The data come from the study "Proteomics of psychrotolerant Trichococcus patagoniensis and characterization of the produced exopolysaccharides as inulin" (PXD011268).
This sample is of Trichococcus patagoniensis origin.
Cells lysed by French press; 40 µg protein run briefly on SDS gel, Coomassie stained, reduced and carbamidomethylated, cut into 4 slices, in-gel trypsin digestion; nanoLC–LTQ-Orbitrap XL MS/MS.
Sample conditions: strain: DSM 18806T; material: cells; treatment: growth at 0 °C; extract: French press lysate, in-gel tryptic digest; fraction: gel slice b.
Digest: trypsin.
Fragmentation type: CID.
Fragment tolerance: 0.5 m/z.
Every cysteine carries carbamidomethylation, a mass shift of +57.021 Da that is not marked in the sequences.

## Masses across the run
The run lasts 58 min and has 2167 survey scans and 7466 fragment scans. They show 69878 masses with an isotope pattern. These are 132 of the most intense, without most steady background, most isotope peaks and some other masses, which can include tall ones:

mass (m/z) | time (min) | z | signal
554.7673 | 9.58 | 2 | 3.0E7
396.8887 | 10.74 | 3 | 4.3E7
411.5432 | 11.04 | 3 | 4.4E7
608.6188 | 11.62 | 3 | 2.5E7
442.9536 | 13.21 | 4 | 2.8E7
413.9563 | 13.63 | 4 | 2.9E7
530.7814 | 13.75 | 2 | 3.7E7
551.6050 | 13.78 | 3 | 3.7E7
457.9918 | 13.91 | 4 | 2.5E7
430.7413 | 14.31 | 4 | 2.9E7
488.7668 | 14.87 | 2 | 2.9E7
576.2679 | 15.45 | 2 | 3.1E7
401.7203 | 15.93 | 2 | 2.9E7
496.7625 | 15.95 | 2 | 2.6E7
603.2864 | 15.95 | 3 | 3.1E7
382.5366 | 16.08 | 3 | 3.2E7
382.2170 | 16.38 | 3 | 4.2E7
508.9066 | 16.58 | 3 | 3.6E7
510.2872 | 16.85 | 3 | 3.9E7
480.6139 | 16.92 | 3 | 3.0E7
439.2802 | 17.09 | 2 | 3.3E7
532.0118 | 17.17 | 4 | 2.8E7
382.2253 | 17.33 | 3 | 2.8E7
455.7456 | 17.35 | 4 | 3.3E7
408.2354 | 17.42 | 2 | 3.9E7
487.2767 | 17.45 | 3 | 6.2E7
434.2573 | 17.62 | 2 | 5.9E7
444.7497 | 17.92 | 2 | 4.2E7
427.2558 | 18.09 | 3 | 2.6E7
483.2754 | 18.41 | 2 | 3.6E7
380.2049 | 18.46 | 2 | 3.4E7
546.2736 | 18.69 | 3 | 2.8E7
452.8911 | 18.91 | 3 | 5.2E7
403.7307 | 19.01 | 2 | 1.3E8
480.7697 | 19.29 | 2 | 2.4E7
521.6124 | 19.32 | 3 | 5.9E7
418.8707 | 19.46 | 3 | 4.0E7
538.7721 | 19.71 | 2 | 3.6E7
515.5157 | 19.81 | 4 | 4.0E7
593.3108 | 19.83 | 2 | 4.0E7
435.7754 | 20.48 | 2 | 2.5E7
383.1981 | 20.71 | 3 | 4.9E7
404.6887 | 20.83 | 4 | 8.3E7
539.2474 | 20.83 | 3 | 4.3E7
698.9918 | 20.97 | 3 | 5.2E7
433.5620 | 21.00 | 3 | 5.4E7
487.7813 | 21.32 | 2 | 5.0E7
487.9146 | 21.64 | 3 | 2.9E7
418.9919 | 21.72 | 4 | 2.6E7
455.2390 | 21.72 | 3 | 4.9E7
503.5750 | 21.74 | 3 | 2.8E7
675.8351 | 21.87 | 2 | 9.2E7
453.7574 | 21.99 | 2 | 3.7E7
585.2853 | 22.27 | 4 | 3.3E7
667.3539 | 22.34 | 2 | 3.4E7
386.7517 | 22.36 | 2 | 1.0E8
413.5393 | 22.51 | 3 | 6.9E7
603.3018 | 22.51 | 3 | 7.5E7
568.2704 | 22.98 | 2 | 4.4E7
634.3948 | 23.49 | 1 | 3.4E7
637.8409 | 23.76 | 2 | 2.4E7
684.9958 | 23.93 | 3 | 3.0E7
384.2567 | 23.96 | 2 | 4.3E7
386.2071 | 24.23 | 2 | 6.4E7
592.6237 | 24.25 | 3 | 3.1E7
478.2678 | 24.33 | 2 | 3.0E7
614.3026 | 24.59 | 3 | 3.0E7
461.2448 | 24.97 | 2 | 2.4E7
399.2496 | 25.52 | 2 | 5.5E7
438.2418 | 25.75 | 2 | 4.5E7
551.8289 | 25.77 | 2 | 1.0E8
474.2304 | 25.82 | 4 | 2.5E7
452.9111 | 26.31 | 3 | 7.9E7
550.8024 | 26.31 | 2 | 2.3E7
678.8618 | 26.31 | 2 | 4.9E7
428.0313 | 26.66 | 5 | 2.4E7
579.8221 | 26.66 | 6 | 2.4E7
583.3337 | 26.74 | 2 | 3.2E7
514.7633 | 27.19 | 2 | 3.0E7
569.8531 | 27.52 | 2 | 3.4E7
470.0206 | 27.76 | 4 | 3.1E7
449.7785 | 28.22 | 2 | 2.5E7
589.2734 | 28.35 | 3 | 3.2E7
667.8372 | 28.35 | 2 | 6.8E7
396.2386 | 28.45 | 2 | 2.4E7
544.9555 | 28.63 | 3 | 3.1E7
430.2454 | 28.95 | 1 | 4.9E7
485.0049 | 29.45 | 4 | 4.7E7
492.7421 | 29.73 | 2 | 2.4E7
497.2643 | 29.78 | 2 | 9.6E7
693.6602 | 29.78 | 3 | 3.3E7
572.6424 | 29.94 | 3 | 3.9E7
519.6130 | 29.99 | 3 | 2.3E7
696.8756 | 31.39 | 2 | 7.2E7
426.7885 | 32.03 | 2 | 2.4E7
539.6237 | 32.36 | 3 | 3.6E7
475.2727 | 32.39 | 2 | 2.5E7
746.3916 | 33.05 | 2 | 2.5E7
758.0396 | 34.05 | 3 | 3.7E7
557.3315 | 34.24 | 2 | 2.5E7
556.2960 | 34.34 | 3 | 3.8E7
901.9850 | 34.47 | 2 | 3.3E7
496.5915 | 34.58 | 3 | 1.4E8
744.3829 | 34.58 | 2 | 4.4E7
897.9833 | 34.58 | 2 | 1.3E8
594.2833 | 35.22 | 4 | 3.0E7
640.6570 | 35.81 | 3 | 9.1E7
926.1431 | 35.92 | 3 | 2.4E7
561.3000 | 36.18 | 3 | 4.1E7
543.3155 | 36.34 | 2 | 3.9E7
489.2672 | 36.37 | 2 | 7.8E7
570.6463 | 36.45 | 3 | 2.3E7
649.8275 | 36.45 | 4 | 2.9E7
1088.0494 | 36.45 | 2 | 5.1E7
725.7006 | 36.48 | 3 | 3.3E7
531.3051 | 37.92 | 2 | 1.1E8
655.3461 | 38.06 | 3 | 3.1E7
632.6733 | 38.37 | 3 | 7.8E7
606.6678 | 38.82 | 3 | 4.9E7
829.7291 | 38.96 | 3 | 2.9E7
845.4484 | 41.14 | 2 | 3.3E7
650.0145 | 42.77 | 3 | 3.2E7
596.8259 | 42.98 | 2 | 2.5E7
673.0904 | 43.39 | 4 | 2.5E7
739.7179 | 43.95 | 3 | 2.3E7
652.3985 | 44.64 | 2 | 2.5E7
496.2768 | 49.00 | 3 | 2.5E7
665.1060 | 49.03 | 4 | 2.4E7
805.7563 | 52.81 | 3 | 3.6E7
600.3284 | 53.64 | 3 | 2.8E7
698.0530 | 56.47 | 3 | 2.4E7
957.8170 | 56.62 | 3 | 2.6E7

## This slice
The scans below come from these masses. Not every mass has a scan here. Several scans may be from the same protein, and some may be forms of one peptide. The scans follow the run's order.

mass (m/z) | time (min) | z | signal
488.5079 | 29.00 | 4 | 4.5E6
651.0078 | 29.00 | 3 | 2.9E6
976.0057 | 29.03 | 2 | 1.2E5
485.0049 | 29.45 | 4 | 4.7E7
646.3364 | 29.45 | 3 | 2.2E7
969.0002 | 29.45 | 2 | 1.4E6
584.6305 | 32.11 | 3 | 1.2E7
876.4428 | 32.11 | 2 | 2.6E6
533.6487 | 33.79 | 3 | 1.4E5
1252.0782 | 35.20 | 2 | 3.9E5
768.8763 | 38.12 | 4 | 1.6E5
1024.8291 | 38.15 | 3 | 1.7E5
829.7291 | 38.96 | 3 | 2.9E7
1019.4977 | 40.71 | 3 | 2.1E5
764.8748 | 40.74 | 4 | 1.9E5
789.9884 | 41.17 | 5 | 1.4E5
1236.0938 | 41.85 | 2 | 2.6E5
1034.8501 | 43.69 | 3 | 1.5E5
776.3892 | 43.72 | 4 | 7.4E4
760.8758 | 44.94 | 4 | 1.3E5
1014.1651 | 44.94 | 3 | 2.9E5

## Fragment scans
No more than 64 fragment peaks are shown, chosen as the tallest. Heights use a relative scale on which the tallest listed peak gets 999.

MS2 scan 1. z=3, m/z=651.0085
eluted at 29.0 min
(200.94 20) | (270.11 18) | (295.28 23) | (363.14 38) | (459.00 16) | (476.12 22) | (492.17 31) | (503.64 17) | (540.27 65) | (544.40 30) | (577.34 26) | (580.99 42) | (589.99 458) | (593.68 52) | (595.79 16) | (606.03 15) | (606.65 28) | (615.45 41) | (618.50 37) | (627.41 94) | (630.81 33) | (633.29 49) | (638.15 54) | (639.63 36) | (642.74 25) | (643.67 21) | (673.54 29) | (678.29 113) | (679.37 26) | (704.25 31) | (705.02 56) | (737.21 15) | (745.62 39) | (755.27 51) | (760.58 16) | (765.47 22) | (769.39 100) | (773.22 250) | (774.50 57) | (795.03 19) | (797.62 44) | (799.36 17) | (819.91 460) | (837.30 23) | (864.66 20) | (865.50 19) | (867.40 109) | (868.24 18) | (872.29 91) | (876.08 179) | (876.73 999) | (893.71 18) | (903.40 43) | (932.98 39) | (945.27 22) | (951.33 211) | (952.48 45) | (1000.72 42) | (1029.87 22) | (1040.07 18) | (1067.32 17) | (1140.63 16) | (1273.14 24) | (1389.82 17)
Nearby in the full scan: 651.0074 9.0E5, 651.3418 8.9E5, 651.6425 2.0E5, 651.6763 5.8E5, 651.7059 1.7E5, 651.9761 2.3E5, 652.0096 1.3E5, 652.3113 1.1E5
Candidate: AKLTEDDVKSWTTLSEK (confidence 99%)
From: Carbohydrate ABC transporter substrate-binding protein (CUT1 family) (C8U37_104100, A0A2T5INT0)
Explained peaks:
* 363.14 = y3
* 540.27 = y9^2+
* 544.40 = b10^2+
* 577.34 = y5
* 589.99 = y10^2+
* 627.41 = y16^3+
* 678.29 = y6
* 679.37 = y6 isotope
* 705.02 = y12^2+
* 755.27 = b7-H2O
* 769.39 = y13^2+
* 773.22 = b7
* 819.91 = y14^2+
* 867.40 = y15-H2O^2+
* 872.29 = b8
* 876.73 = y15^2+
* 951.33 = y8
* 952.48 = y8 isotope

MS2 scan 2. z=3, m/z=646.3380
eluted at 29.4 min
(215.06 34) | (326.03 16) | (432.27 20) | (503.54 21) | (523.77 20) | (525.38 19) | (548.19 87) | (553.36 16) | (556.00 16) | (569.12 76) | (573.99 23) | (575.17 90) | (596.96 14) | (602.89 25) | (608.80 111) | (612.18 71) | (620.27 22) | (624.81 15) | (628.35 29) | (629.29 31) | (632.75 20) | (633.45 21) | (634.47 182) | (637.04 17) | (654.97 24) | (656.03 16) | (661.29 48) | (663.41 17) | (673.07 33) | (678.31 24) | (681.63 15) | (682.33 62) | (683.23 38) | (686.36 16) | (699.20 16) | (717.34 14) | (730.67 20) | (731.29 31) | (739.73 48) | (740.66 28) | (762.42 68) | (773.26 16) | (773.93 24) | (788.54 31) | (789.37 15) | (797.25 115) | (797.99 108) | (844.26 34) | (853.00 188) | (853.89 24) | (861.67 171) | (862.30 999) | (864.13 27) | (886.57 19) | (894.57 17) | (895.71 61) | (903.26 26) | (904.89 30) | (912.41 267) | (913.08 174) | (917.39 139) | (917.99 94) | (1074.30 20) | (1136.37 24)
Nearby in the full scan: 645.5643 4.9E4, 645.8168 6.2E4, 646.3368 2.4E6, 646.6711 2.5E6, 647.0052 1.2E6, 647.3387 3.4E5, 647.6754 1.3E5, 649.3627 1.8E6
Candidate: LTEDDVKSWTTLSEKGK (confidence 99%)
From: Carbohydrate ABC transporter substrate-binding protein (CUT1 family) (C8U37_104100, A0A2T5INT0)
Explained peaks:
* 215.06 = b2
* 432.27 = y8^2+
* 548.19 = y5
* 575.17 = y15^3+
* 608.80 = y16^3+
* 661.29 = y6
* 682.33 = y12^2+
* 739.73 = y13^2+
* 762.42 = y7
* 797.25 = y14^2+
* 853.00 = y15-H2O^2+
* 862.30 = y15^2+
* 912.41 = y16^2+
* 1074.30 = b9
* 1136.37 = y10

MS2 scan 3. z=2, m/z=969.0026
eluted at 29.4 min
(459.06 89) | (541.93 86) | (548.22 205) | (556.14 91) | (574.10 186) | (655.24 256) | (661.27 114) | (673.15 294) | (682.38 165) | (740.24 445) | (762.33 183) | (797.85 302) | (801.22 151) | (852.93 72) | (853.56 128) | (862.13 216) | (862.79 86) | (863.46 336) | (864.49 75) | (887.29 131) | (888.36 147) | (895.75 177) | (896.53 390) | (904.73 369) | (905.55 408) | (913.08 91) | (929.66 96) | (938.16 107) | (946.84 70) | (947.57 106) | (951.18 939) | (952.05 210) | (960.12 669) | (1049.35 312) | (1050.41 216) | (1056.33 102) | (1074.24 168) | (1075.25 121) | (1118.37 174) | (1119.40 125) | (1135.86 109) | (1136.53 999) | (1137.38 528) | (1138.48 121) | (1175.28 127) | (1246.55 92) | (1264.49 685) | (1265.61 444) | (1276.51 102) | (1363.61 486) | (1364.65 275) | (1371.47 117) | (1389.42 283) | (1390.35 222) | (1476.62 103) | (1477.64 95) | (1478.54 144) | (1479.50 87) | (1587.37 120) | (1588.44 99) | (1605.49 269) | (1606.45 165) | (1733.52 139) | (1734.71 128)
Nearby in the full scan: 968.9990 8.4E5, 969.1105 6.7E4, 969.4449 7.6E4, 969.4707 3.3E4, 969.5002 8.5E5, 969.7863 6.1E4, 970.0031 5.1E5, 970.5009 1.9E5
The same neutral mass as scan 2, in a different charge state and at about the same time. Shared peaks include that scan's b9, y5, y6, y7, y10, y12^2+ and y15^2+.
Candidate: LTEDDVKSWTTLSEKGK (confidence 99%)
From: Carbohydrate ABC transporter substrate-binding protein (CUT1 family) (C8U37_104100, A0A2T5INT0)
Explained peaks:
* 459.06 = b4
* 548.22 = y5
* 556.14 = b5-H2O
* 574.10 = b5
* 655.24 = b6-H2O
* 661.27 = y6
* 673.15 = b6
* 682.38 = y12^2+
* 740.24 = y13^2+
* 762.33 = y7
* 797.85 = y14^2+
* 801.22 = b7
* 852.93 = y15-H2O^2+
* 862.13 = y15^2+
* 863.46 = y8
* 864.49 = y8 isotope
* 888.36 = b8
* 960.12 = prec-H2O^2+
* 1049.35 = y9
* 1050.41 = y9 isotope
* 1056.33 = b9-H2O
* 1074.24 = b9
* 1075.25 = b9 isotope
* 1118.37 = y10-H2O
* 1119.40 = y10-H2O isotope
* 1136.53 = y10
* 1137.38 = y10 isotope
* 1175.28 = b10
* 1246.55 = y11-H2O
* 1264.49 = y11
* 1265.61 = y11 isotope
* 1276.51 = b11
* 1363.61 = y12
* 1364.65 = y12 isotope
* 1371.47 = b12-H2O
* 1389.42 = b12
* 1390.35 = b12 isotope
* 1476.62 = b13
* 1477.64 = b13 isotope
* 1478.54 = y13
* 1479.50 = y13 isotope
* 1605.49 = b14
* 1606.45 = b14 isotope

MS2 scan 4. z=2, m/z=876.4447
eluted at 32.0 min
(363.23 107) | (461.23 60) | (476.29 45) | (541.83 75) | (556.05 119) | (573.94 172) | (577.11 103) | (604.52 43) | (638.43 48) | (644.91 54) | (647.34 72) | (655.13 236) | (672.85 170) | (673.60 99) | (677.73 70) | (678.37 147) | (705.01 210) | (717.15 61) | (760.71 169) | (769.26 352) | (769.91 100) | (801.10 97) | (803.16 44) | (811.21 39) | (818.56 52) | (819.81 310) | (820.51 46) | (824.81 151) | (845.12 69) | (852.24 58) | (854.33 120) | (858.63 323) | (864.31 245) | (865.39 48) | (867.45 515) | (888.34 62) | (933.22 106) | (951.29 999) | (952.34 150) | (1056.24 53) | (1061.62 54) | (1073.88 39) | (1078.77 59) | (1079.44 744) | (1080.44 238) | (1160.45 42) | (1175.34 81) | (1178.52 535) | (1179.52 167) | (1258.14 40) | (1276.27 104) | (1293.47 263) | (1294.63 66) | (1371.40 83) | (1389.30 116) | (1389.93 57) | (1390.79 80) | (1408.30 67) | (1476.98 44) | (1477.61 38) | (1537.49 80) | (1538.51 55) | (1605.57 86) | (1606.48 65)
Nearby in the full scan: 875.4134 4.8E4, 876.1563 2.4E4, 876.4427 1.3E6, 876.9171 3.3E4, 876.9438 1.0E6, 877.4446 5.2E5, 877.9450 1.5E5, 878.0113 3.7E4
Compared with scan 3, the neutral mass is about 185.12 Da lighter. Shared peaks include that scan's b5, b6, b7, b8, b10, b11, b12 and b14. Shifted by that mass: that scan's y5 to 363.23 (y3 here), y7 to 577.11 (y5 here), y8 to 678.37 (y6 here), y9 to 864.31 (y7 here), y10 to 951.29 (y8 here).
Candidate: LTEDDVKSWTTLSEK (confidence 99%)
From: Carbohydrate ABC transporter substrate-binding protein (CUT1 family) (C8U37_104100, A0A2T5INT0)
Explained peaks:
* 363.23 = y3
* 556.05 = b5-H2O
* 573.94 = b5
* 577.11 = y5
* 647.34 = y11^2+
* 655.13 = b6-H2O
* 672.85 = b6
* 678.37 = y6
* 705.01 = y12^2+
* 769.26 = y13^2+
* 801.10 = b7
* 819.81 = y14^2+
* 864.31 = y7
* 865.39 = y7 isotope
* 867.45 = prec-H2O^2+
* 888.34 = b8
* 933.22 = y8-H2O
* 951.29 = y8
* 952.34 = y8 isotope
* 1056.24 = b9-H2O
* 1079.44 = y9
* 1080.44 = y9 isotope
* 1160.45 = y10-H2O
* 1175.34 = b10
* 1178.52 = y10
* 1179.52 = y10 isotope
* 1276.27 = b11
* 1293.47 = y11
* 1294.63 = y11 isotope
* 1371.40 = b12-H2O
* 1389.30 = b12
* 1537.49 = y13
* 1538.51 = y13 isotope
* 1605.57 = b14
* 1606.48 = b14 isotope

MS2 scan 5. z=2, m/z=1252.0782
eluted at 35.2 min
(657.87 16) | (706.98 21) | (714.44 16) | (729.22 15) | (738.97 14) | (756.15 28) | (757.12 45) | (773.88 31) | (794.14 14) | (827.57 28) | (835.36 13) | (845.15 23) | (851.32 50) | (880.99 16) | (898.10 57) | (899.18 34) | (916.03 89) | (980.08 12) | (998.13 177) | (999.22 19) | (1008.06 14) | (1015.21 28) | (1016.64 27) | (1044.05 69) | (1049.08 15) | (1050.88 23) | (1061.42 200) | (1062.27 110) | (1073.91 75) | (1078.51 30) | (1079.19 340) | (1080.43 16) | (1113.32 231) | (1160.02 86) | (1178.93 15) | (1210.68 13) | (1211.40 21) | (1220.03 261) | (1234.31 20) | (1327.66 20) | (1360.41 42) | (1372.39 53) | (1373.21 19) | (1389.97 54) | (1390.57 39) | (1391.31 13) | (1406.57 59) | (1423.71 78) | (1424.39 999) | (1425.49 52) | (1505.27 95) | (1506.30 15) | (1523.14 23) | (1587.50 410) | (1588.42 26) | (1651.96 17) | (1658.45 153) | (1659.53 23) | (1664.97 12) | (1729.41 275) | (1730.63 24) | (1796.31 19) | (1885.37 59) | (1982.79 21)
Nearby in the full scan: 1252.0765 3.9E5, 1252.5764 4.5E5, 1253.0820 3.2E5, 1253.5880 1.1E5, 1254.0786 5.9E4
Candidate: ALGDNM[+15.9949]GVAAYPTIDFGSGEVQM[+15.9949]K (confidence 99%)
From: Carbohydrate ABC transporter substrate-binding protein (CUT1 family) (C8U37_104100, A0A2T5INT0)
Explained peaks:
* 706.98 = y6
* 756.15 = b8-H2O
* 757.12 = b8-NH3
* 773.88 = b8
* 845.15 = b9
* 851.32 = y8
* 898.10 = b10-H2O
* 916.03 = b10
* 998.13 = y9
* 999.22 = y9 isotope
* 1016.64 = y19^2+
* 1061.42 = b11-H2O
* 1073.91 = y20^2+
* 1079.19 = b11
* 1113.32 = y10
* 1160.02 = y22^2+
* 1372.39 = b14-H2O
* 1390.57 = b14
* 1406.57 = y13-H2O
* 1424.39 = y13
* 1425.49 = y13 isotope
* 1505.27 = b15
* 1506.30 = b15 isotope
* 1587.50 = y14
* 1588.42 = y14 isotope
* 1658.45 = y15
* 1659.53 = y15 isotope
* 1729.41 = y16
* 1982.79 = b20

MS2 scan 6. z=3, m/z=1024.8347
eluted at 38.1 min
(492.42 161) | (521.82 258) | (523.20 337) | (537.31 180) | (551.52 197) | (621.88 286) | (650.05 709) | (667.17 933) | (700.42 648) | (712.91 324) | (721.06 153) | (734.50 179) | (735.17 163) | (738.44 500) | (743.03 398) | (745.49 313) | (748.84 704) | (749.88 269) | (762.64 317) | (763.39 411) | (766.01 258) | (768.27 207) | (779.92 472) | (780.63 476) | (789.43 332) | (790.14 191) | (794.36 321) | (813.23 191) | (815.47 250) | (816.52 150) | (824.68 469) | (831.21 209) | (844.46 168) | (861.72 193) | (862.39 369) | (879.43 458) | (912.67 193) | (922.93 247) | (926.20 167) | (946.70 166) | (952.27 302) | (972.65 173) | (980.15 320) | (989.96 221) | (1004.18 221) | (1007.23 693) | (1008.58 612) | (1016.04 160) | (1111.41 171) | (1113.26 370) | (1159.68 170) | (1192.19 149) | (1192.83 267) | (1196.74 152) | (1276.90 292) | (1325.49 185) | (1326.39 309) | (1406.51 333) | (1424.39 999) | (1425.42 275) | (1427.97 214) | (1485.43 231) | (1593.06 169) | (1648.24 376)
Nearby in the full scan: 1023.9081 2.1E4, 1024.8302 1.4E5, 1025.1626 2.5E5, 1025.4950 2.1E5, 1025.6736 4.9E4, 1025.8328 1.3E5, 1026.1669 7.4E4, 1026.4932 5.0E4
Relative to scan 5, the neutral mass is about 569.34 Da heavier. Recurring here: scan 5's y10, y13 and y22^2+. Shifted by that mass: that scan's b10 to 1485.43 (b15 here).
Candidate: NDVIKALGDNM[+15.9949]GVAAYPTIDFGSGEVQM[+15.9949]K (confidence 90%)
From: Carbohydrate ABC transporter substrate-binding protein (CUT1 family) (C8U37_104100, A0A2T5INT0)
Explained peaks:
* 650.05 = y5
* 712.91 = y13^2+
* 743.03 = b15^2+
* 794.36 = y14^2+ or y7
* 824.68 = b16^2+
* 926.20 = b9
* 980.15 = b19^2+
* 1111.41 = b21^2+
* 1113.26 = y10
* 1159.68 = y22^2+
* 1276.90 = b25^2+
* 1325.49 = b13-H2O
* 1326.39 = b26^2+ or b13-NH3
* 1424.39 = y13
* 1425.42 = y13 isotope
* 1485.43 = b15

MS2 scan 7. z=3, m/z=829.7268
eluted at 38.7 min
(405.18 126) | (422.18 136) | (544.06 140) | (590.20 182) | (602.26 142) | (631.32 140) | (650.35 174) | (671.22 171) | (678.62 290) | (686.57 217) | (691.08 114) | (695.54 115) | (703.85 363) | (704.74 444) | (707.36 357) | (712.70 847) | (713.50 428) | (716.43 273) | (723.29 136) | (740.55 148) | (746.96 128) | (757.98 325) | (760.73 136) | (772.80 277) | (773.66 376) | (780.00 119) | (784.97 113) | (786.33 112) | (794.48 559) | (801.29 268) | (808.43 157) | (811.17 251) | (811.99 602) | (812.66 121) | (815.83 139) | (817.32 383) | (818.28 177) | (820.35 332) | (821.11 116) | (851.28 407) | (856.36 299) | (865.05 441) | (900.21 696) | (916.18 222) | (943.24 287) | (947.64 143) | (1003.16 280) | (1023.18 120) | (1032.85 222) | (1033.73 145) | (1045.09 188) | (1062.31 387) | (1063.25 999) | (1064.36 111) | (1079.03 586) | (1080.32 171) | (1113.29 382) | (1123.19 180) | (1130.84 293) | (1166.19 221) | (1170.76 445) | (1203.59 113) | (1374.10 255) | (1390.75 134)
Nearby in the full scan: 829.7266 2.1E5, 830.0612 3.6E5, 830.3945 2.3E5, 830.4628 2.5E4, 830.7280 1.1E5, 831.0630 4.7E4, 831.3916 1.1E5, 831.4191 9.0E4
Against scan 5, this peptide measures about 15.98 Da lighter. The peaks in common include scan 5's y6, y8 and y10. Moved by the same mass: that scan's b8 to 757.98, b10 to 900.21, b11 to 1063.25.
Candidate: ALGDNMGVAAYPTIDFGSGEVQM[+15.9949]K (confidence 90%)
From: Carbohydrate ABC transporter substrate-binding protein (CUT1 family) (C8U37_104100, A0A2T5INT0)
Explained peaks:
* 422.18 = y3
* 602.26 = b6
* 631.32 = b13^2+
* 650.35 = y5
* 678.62 = b14-H2O^2+
* 707.36 = y6
* 712.70 = y13^2+
* 757.98 = b8
* 794.48 = y14^2+
* 811.17 = b9-H2O
* 851.28 = y8
* 865.05 = y16^2+
* 900.21 = b10
* 943.24 = y18^2+
* 1063.25 = b11
* 1064.36 = b11 isotope
* 1113.29 = y10
* 1170.76 = b23^2+

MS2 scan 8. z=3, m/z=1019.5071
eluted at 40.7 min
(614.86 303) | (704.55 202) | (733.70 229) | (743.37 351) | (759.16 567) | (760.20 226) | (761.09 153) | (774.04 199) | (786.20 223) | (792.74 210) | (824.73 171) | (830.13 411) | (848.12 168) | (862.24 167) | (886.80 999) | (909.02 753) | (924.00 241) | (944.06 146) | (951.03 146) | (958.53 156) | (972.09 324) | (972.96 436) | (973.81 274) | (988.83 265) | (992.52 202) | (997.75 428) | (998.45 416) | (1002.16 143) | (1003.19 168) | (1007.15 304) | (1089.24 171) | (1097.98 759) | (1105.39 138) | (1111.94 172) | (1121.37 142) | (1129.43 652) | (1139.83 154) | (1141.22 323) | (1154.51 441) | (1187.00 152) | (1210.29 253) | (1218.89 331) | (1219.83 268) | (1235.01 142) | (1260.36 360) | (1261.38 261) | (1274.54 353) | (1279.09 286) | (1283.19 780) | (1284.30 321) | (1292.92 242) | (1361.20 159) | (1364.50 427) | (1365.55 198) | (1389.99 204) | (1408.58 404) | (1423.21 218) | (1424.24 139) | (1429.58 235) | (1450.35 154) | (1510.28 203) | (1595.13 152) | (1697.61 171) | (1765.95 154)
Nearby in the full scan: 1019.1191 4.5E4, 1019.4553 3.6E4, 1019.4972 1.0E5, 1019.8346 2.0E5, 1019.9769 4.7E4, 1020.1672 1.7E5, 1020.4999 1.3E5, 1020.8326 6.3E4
Compared with scan 6, this peptide measures about 15.98 Da lighter. Shared peaks include that scan's b15^2+ and b16^2+. Shifted by that mass: scan 6's y13 to 1408.58.
Candidate: NDVIKALGDNM[+15.9949]GVAAYPTIDFGSGEVQMK (confidence 90%)
From: Carbohydrate ABC transporter substrate-binding protein (CUT1 family) (C8U37_104100, A0A2T5INT0)
Explained peaks:
* 743.37 = b15^2+
* 786.20 = y14^2+
* 824.73 = b16^2+
* 924.00 = b18^2+
* 1111.94 = b21^2+
* 1364.50 = y26^2+
* 1389.99 = b27^2+
* 1408.58 = y13

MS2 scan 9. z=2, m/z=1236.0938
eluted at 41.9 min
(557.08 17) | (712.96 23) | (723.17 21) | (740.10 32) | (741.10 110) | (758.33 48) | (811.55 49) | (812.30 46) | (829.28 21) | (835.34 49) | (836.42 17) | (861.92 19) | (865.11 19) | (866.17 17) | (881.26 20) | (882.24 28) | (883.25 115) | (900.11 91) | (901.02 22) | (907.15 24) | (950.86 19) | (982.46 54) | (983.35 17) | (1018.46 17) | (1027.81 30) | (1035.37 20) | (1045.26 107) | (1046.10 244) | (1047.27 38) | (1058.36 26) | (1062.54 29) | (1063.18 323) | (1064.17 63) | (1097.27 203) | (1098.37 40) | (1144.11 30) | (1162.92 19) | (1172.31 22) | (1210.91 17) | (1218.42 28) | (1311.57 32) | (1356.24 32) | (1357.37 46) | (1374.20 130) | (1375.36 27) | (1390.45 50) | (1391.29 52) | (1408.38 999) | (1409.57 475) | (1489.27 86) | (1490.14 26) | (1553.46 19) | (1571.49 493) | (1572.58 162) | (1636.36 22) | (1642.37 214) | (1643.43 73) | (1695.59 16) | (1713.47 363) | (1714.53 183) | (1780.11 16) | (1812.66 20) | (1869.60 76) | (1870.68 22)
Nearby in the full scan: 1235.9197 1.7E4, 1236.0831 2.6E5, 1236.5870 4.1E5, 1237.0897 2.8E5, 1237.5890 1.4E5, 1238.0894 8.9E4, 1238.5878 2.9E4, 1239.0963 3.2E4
Compared with scan 7, this peptide measures about 15.99 Da lighter. The peaks in common include scan 7's b10 and b11. Shifted by that mass: scan 7's y8 to 835.34, y10 to 1097.27.
Candidate: ALGDNMGVAAYPTIDFGSGEVQMK (confidence 99%)
From: Carbohydrate ABC transporter substrate-binding protein (CUT1 family) (C8U37_104100, A0A2T5INT0)
Explained peaks:
* 740.10 = b8-H2O
* 741.10 = b8-NH3
* 829.28 = b9
* 835.34 = y8
* 836.42 = y8 isotope
* 882.24 = b10-H2O
* 883.25 = b10-NH3
* 900.11 = b10
* 901.02 = b10 isotope
* 1035.37 = a11
* 1045.26 = b11-H2O
* 1046.10 = b11-NH3
* 1047.27 = b11-NH3 isotope
* 1063.18 = b11
* 1064.17 = b11 isotope
* 1097.27 = y10
* 1098.37 = y10 isotope
* 1356.24 = b14-H2O
* 1357.37 = b14-NH3
* 1374.20 = b14
* 1375.36 = b14 isotope
* 1390.45 = y13-H2O
* 1391.29 = y13-NH3
* 1408.38 = y13
* 1409.57 = y13 isotope
* 1489.27 = b15
* 1490.14 = b15 isotope
* 1553.46 = y14-H2O
* 1571.49 = y14
* 1572.58 = y14 isotope
* 1636.36 = b16
* 1642.37 = y15
* 1643.43 = y15 isotope
* 1695.59 = y16-H2O
* 1713.47 = y16
* 1714.53 = y16 isotope
* 1812.66 = y17
* 1869.60 = y18
* 1870.68 = y18 isotope

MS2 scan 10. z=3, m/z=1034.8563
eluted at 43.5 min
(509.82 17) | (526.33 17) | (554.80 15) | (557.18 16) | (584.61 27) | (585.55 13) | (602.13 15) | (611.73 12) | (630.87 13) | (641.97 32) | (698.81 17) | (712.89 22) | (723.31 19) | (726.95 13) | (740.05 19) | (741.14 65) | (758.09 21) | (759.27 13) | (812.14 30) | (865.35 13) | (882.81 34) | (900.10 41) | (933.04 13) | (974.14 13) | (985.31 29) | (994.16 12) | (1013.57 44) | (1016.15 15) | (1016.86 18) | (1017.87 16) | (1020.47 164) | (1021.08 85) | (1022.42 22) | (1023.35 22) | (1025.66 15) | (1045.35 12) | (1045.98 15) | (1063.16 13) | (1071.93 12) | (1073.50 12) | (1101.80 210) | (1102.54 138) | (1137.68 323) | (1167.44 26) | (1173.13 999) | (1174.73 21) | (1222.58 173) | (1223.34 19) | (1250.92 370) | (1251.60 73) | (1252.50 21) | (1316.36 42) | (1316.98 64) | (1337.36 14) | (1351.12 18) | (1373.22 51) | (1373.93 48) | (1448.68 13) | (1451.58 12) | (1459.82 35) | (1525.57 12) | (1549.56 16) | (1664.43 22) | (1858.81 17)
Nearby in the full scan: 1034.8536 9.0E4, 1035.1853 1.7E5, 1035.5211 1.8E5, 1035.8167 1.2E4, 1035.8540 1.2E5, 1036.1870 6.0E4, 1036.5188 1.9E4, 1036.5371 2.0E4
Against scan 7, the neutral mass is about 615.39 Da heavier. Moved by the same mass, divided by the ion's charge: scan 7's y14^2+ to 1101.80 (y20^2+ here), y16^2+ to 1173.13 (y22^2+ here), y18^2+ to 1250.92 (y24^2+ here).
Candidate: ALGDNMGVAAYPTIDFGSGEVQM[+15.9949]KAFLGVK (confidence 90%)
From: Carbohydrate ABC transporter substrate-binding protein (CUT1 family) (C8U37_104100, A0A2T5INT0)
Explained peaks:
* 1020.47 = y19^2+ or y9-NH3
* 1101.80 = y20^2+
* 1137.68 = y21^2+
* 1173.13 = y22^2+
* 1222.58 = y23^2+
* 1250.92 = y24^2+
* 1316.98 = y25^2+
* 1373.93 = y26^2+
* 1459.82 = y28^2+

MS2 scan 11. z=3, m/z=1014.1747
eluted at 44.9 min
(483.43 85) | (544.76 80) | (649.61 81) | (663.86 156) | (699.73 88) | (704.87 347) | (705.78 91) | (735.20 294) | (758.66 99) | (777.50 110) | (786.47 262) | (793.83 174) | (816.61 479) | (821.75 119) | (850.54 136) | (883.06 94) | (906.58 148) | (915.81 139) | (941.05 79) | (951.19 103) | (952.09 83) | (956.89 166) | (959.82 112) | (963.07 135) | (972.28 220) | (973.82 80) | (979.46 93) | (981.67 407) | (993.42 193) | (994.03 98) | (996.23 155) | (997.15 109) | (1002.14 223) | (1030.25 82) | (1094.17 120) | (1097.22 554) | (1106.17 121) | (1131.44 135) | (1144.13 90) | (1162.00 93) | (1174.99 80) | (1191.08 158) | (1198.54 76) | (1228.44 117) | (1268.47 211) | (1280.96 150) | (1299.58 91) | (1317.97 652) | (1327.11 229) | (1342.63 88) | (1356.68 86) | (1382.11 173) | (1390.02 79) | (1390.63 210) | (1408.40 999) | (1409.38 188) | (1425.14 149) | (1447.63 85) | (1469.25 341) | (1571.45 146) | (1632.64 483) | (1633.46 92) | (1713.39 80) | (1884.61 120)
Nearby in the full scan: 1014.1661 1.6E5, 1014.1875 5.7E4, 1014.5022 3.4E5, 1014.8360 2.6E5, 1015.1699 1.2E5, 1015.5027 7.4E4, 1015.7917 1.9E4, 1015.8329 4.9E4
Against scan 8, this peptide measures about 16.00 Da lighter. The peaks in common include scan 8's y13 and y14^2+. Moved by the same mass, divided by the ion's charge: scan 8's b15^2+ to 735.20, b16^2+ to 816.61, b18^2+ to 915.81, b27^2+ to 1382.11, y26^2+ to 1356.68.
Candidate: NDVIKALGDNMGVAAYPTIDFGSGEVQMK (confidence 99%)
From: Carbohydrate ABC transporter substrate-binding protein (CUT1 family) (C8U37_104100, A0A2T5INT0)
Explained peaks:
* 699.73 = b14^2+
* 704.87 = y13^2+
* 735.20 = b15^2+
* 786.47 = y14^2+
* 816.61 = b16^2+
* 821.75 = y15^2+
* 906.58 = y17^2+ or b18-H2O^2+
* 915.81 = b18^2+
* 972.28 = b19^2+
* 1030.25 = b20^2+
* 1097.22 = y10
* 1144.13 = y22^2+
* 1228.44 = b12
* 1268.47 = b25^2+
* 1317.97 = b26^2+
* 1356.68 = y26^2+
* 1382.11 = b27^2+
* 1408.40 = y13
* 1409.38 = y13 isotope
* 1447.63 = b28^2+
* 1469.25 = b15
* 1571.45 = y14
* 1632.64 = b16
* 1633.46 = b16 isotope
* 1713.39 = y16

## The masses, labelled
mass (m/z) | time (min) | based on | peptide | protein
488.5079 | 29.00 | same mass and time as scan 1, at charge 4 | AKLTEDDVKSWTTLSEK | Carbohydrate ABC transporter substrate-binding protein (CUT1 family) (A0A2T5INT0)
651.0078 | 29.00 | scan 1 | AKLTEDDVKSWTTLSEK | Carbohydrate ABC transporter substrate-binding protein (CUT1 family) (A0A2T5INT0)
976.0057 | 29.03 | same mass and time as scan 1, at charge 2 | AKLTEDDVKSWTTLSEK | Carbohydrate ABC transporter substrate-binding protein (CUT1 family) (A0A2T5INT0)
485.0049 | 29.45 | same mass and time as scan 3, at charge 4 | LTEDDVKSWTTLSEKGK | Carbohydrate ABC transporter substrate-binding protein (CUT1 family) (A0A2T5INT0)
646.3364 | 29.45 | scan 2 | LTEDDVKSWTTLSEKGK | Carbohydrate ABC transporter substrate-binding protein (CUT1 family) (A0A2T5INT0)
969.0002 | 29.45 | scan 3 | LTEDDVKSWTTLSEKGK | Carbohydrate ABC transporter substrate-binding protein (CUT1 family) (A0A2T5INT0)
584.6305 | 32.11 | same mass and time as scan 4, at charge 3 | LTEDDVKSWTTLSEK | Carbohydrate ABC transporter substrate-binding protein (CUT1 family) (A0A2T5INT0)
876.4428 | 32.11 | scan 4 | LTEDDVKSWTTLSEK | Carbohydrate ABC transporter substrate-binding protein (CUT1 family) (A0A2T5INT0)
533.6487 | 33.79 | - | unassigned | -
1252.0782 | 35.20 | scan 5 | ALGDNM[+15.9949]GVAAYPTIDFGSGEVQM[+15.9949]K | Carbohydrate ABC transporter substrate-binding protein (CUT1 family) (A0A2T5INT0)
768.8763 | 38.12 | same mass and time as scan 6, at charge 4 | NDVIKALGDNM[+15.9949]GVAAYPTIDFGSGEVQM[+15.9949]K | Carbohydrate ABC transporter substrate-binding protein (CUT1 family) (A0A2T5INT0)
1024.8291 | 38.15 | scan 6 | NDVIKALGDNM[+15.9949]GVAAYPTIDFGSGEVQM[+15.9949]K | Carbohydrate ABC transporter substrate-binding protein (CUT1 family) (A0A2T5INT0)
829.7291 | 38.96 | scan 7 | ALGDNMGVAAYPTIDFGSGEVQM[+15.9949]K | Carbohydrate ABC transporter substrate-binding protein (CUT1 family) (A0A2T5INT0)
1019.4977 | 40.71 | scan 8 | NDVIKALGDNM[+15.9949]GVAAYPTIDFGSGEVQMK | Carbohydrate ABC transporter substrate-binding protein (CUT1 family) (A0A2T5INT0)
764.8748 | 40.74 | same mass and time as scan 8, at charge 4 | NDVIKALGDNM[+15.9949]GVAAYPTIDFGSGEVQMK | Carbohydrate ABC transporter substrate-binding protein (CUT1 family) (A0A2T5INT0)
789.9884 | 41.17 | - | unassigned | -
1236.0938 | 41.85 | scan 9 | ALGDNMGVAAYPTIDFGSGEVQMK | Carbohydrate ABC transporter substrate-binding protein (CUT1 family) (A0A2T5INT0)
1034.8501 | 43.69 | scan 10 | ALGDNMGVAAYPTIDFGSGEVQM[+15.9949]KAFLGVK | Carbohydrate ABC transporter substrate-binding protein (CUT1 family) (A0A2T5INT0)
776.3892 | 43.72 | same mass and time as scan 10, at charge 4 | ALGDNMGVAAYPTIDFGSGEVQM[+15.9949]KAFLGVK | Carbohydrate ABC transporter substrate-binding protein (CUT1 family) (A0A2T5INT0)
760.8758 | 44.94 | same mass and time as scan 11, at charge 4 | NDVIKALGDNMGVAAYPTIDFGSGEVQMK | Carbohydrate ABC transporter substrate-binding protein (CUT1 family) (A0A2T5INT0)
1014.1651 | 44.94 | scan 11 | NDVIKALGDNMGVAAYPTIDFGSGEVQMK | Carbohydrate ABC transporter substrate-binding protein (CUT1 family) (A0A2T5INT0)

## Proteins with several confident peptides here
- Scans 1, 2, 3, 4, 5, 6, 7, 8, 9, 10 and 11: 6 peptides of Carbohydrate ABC transporter substrate-binding protein (CUT1 family) (C8U37_104100, A0A2T5INT0). These scans cover residues 164-182 and 268-302 of its 424 residues.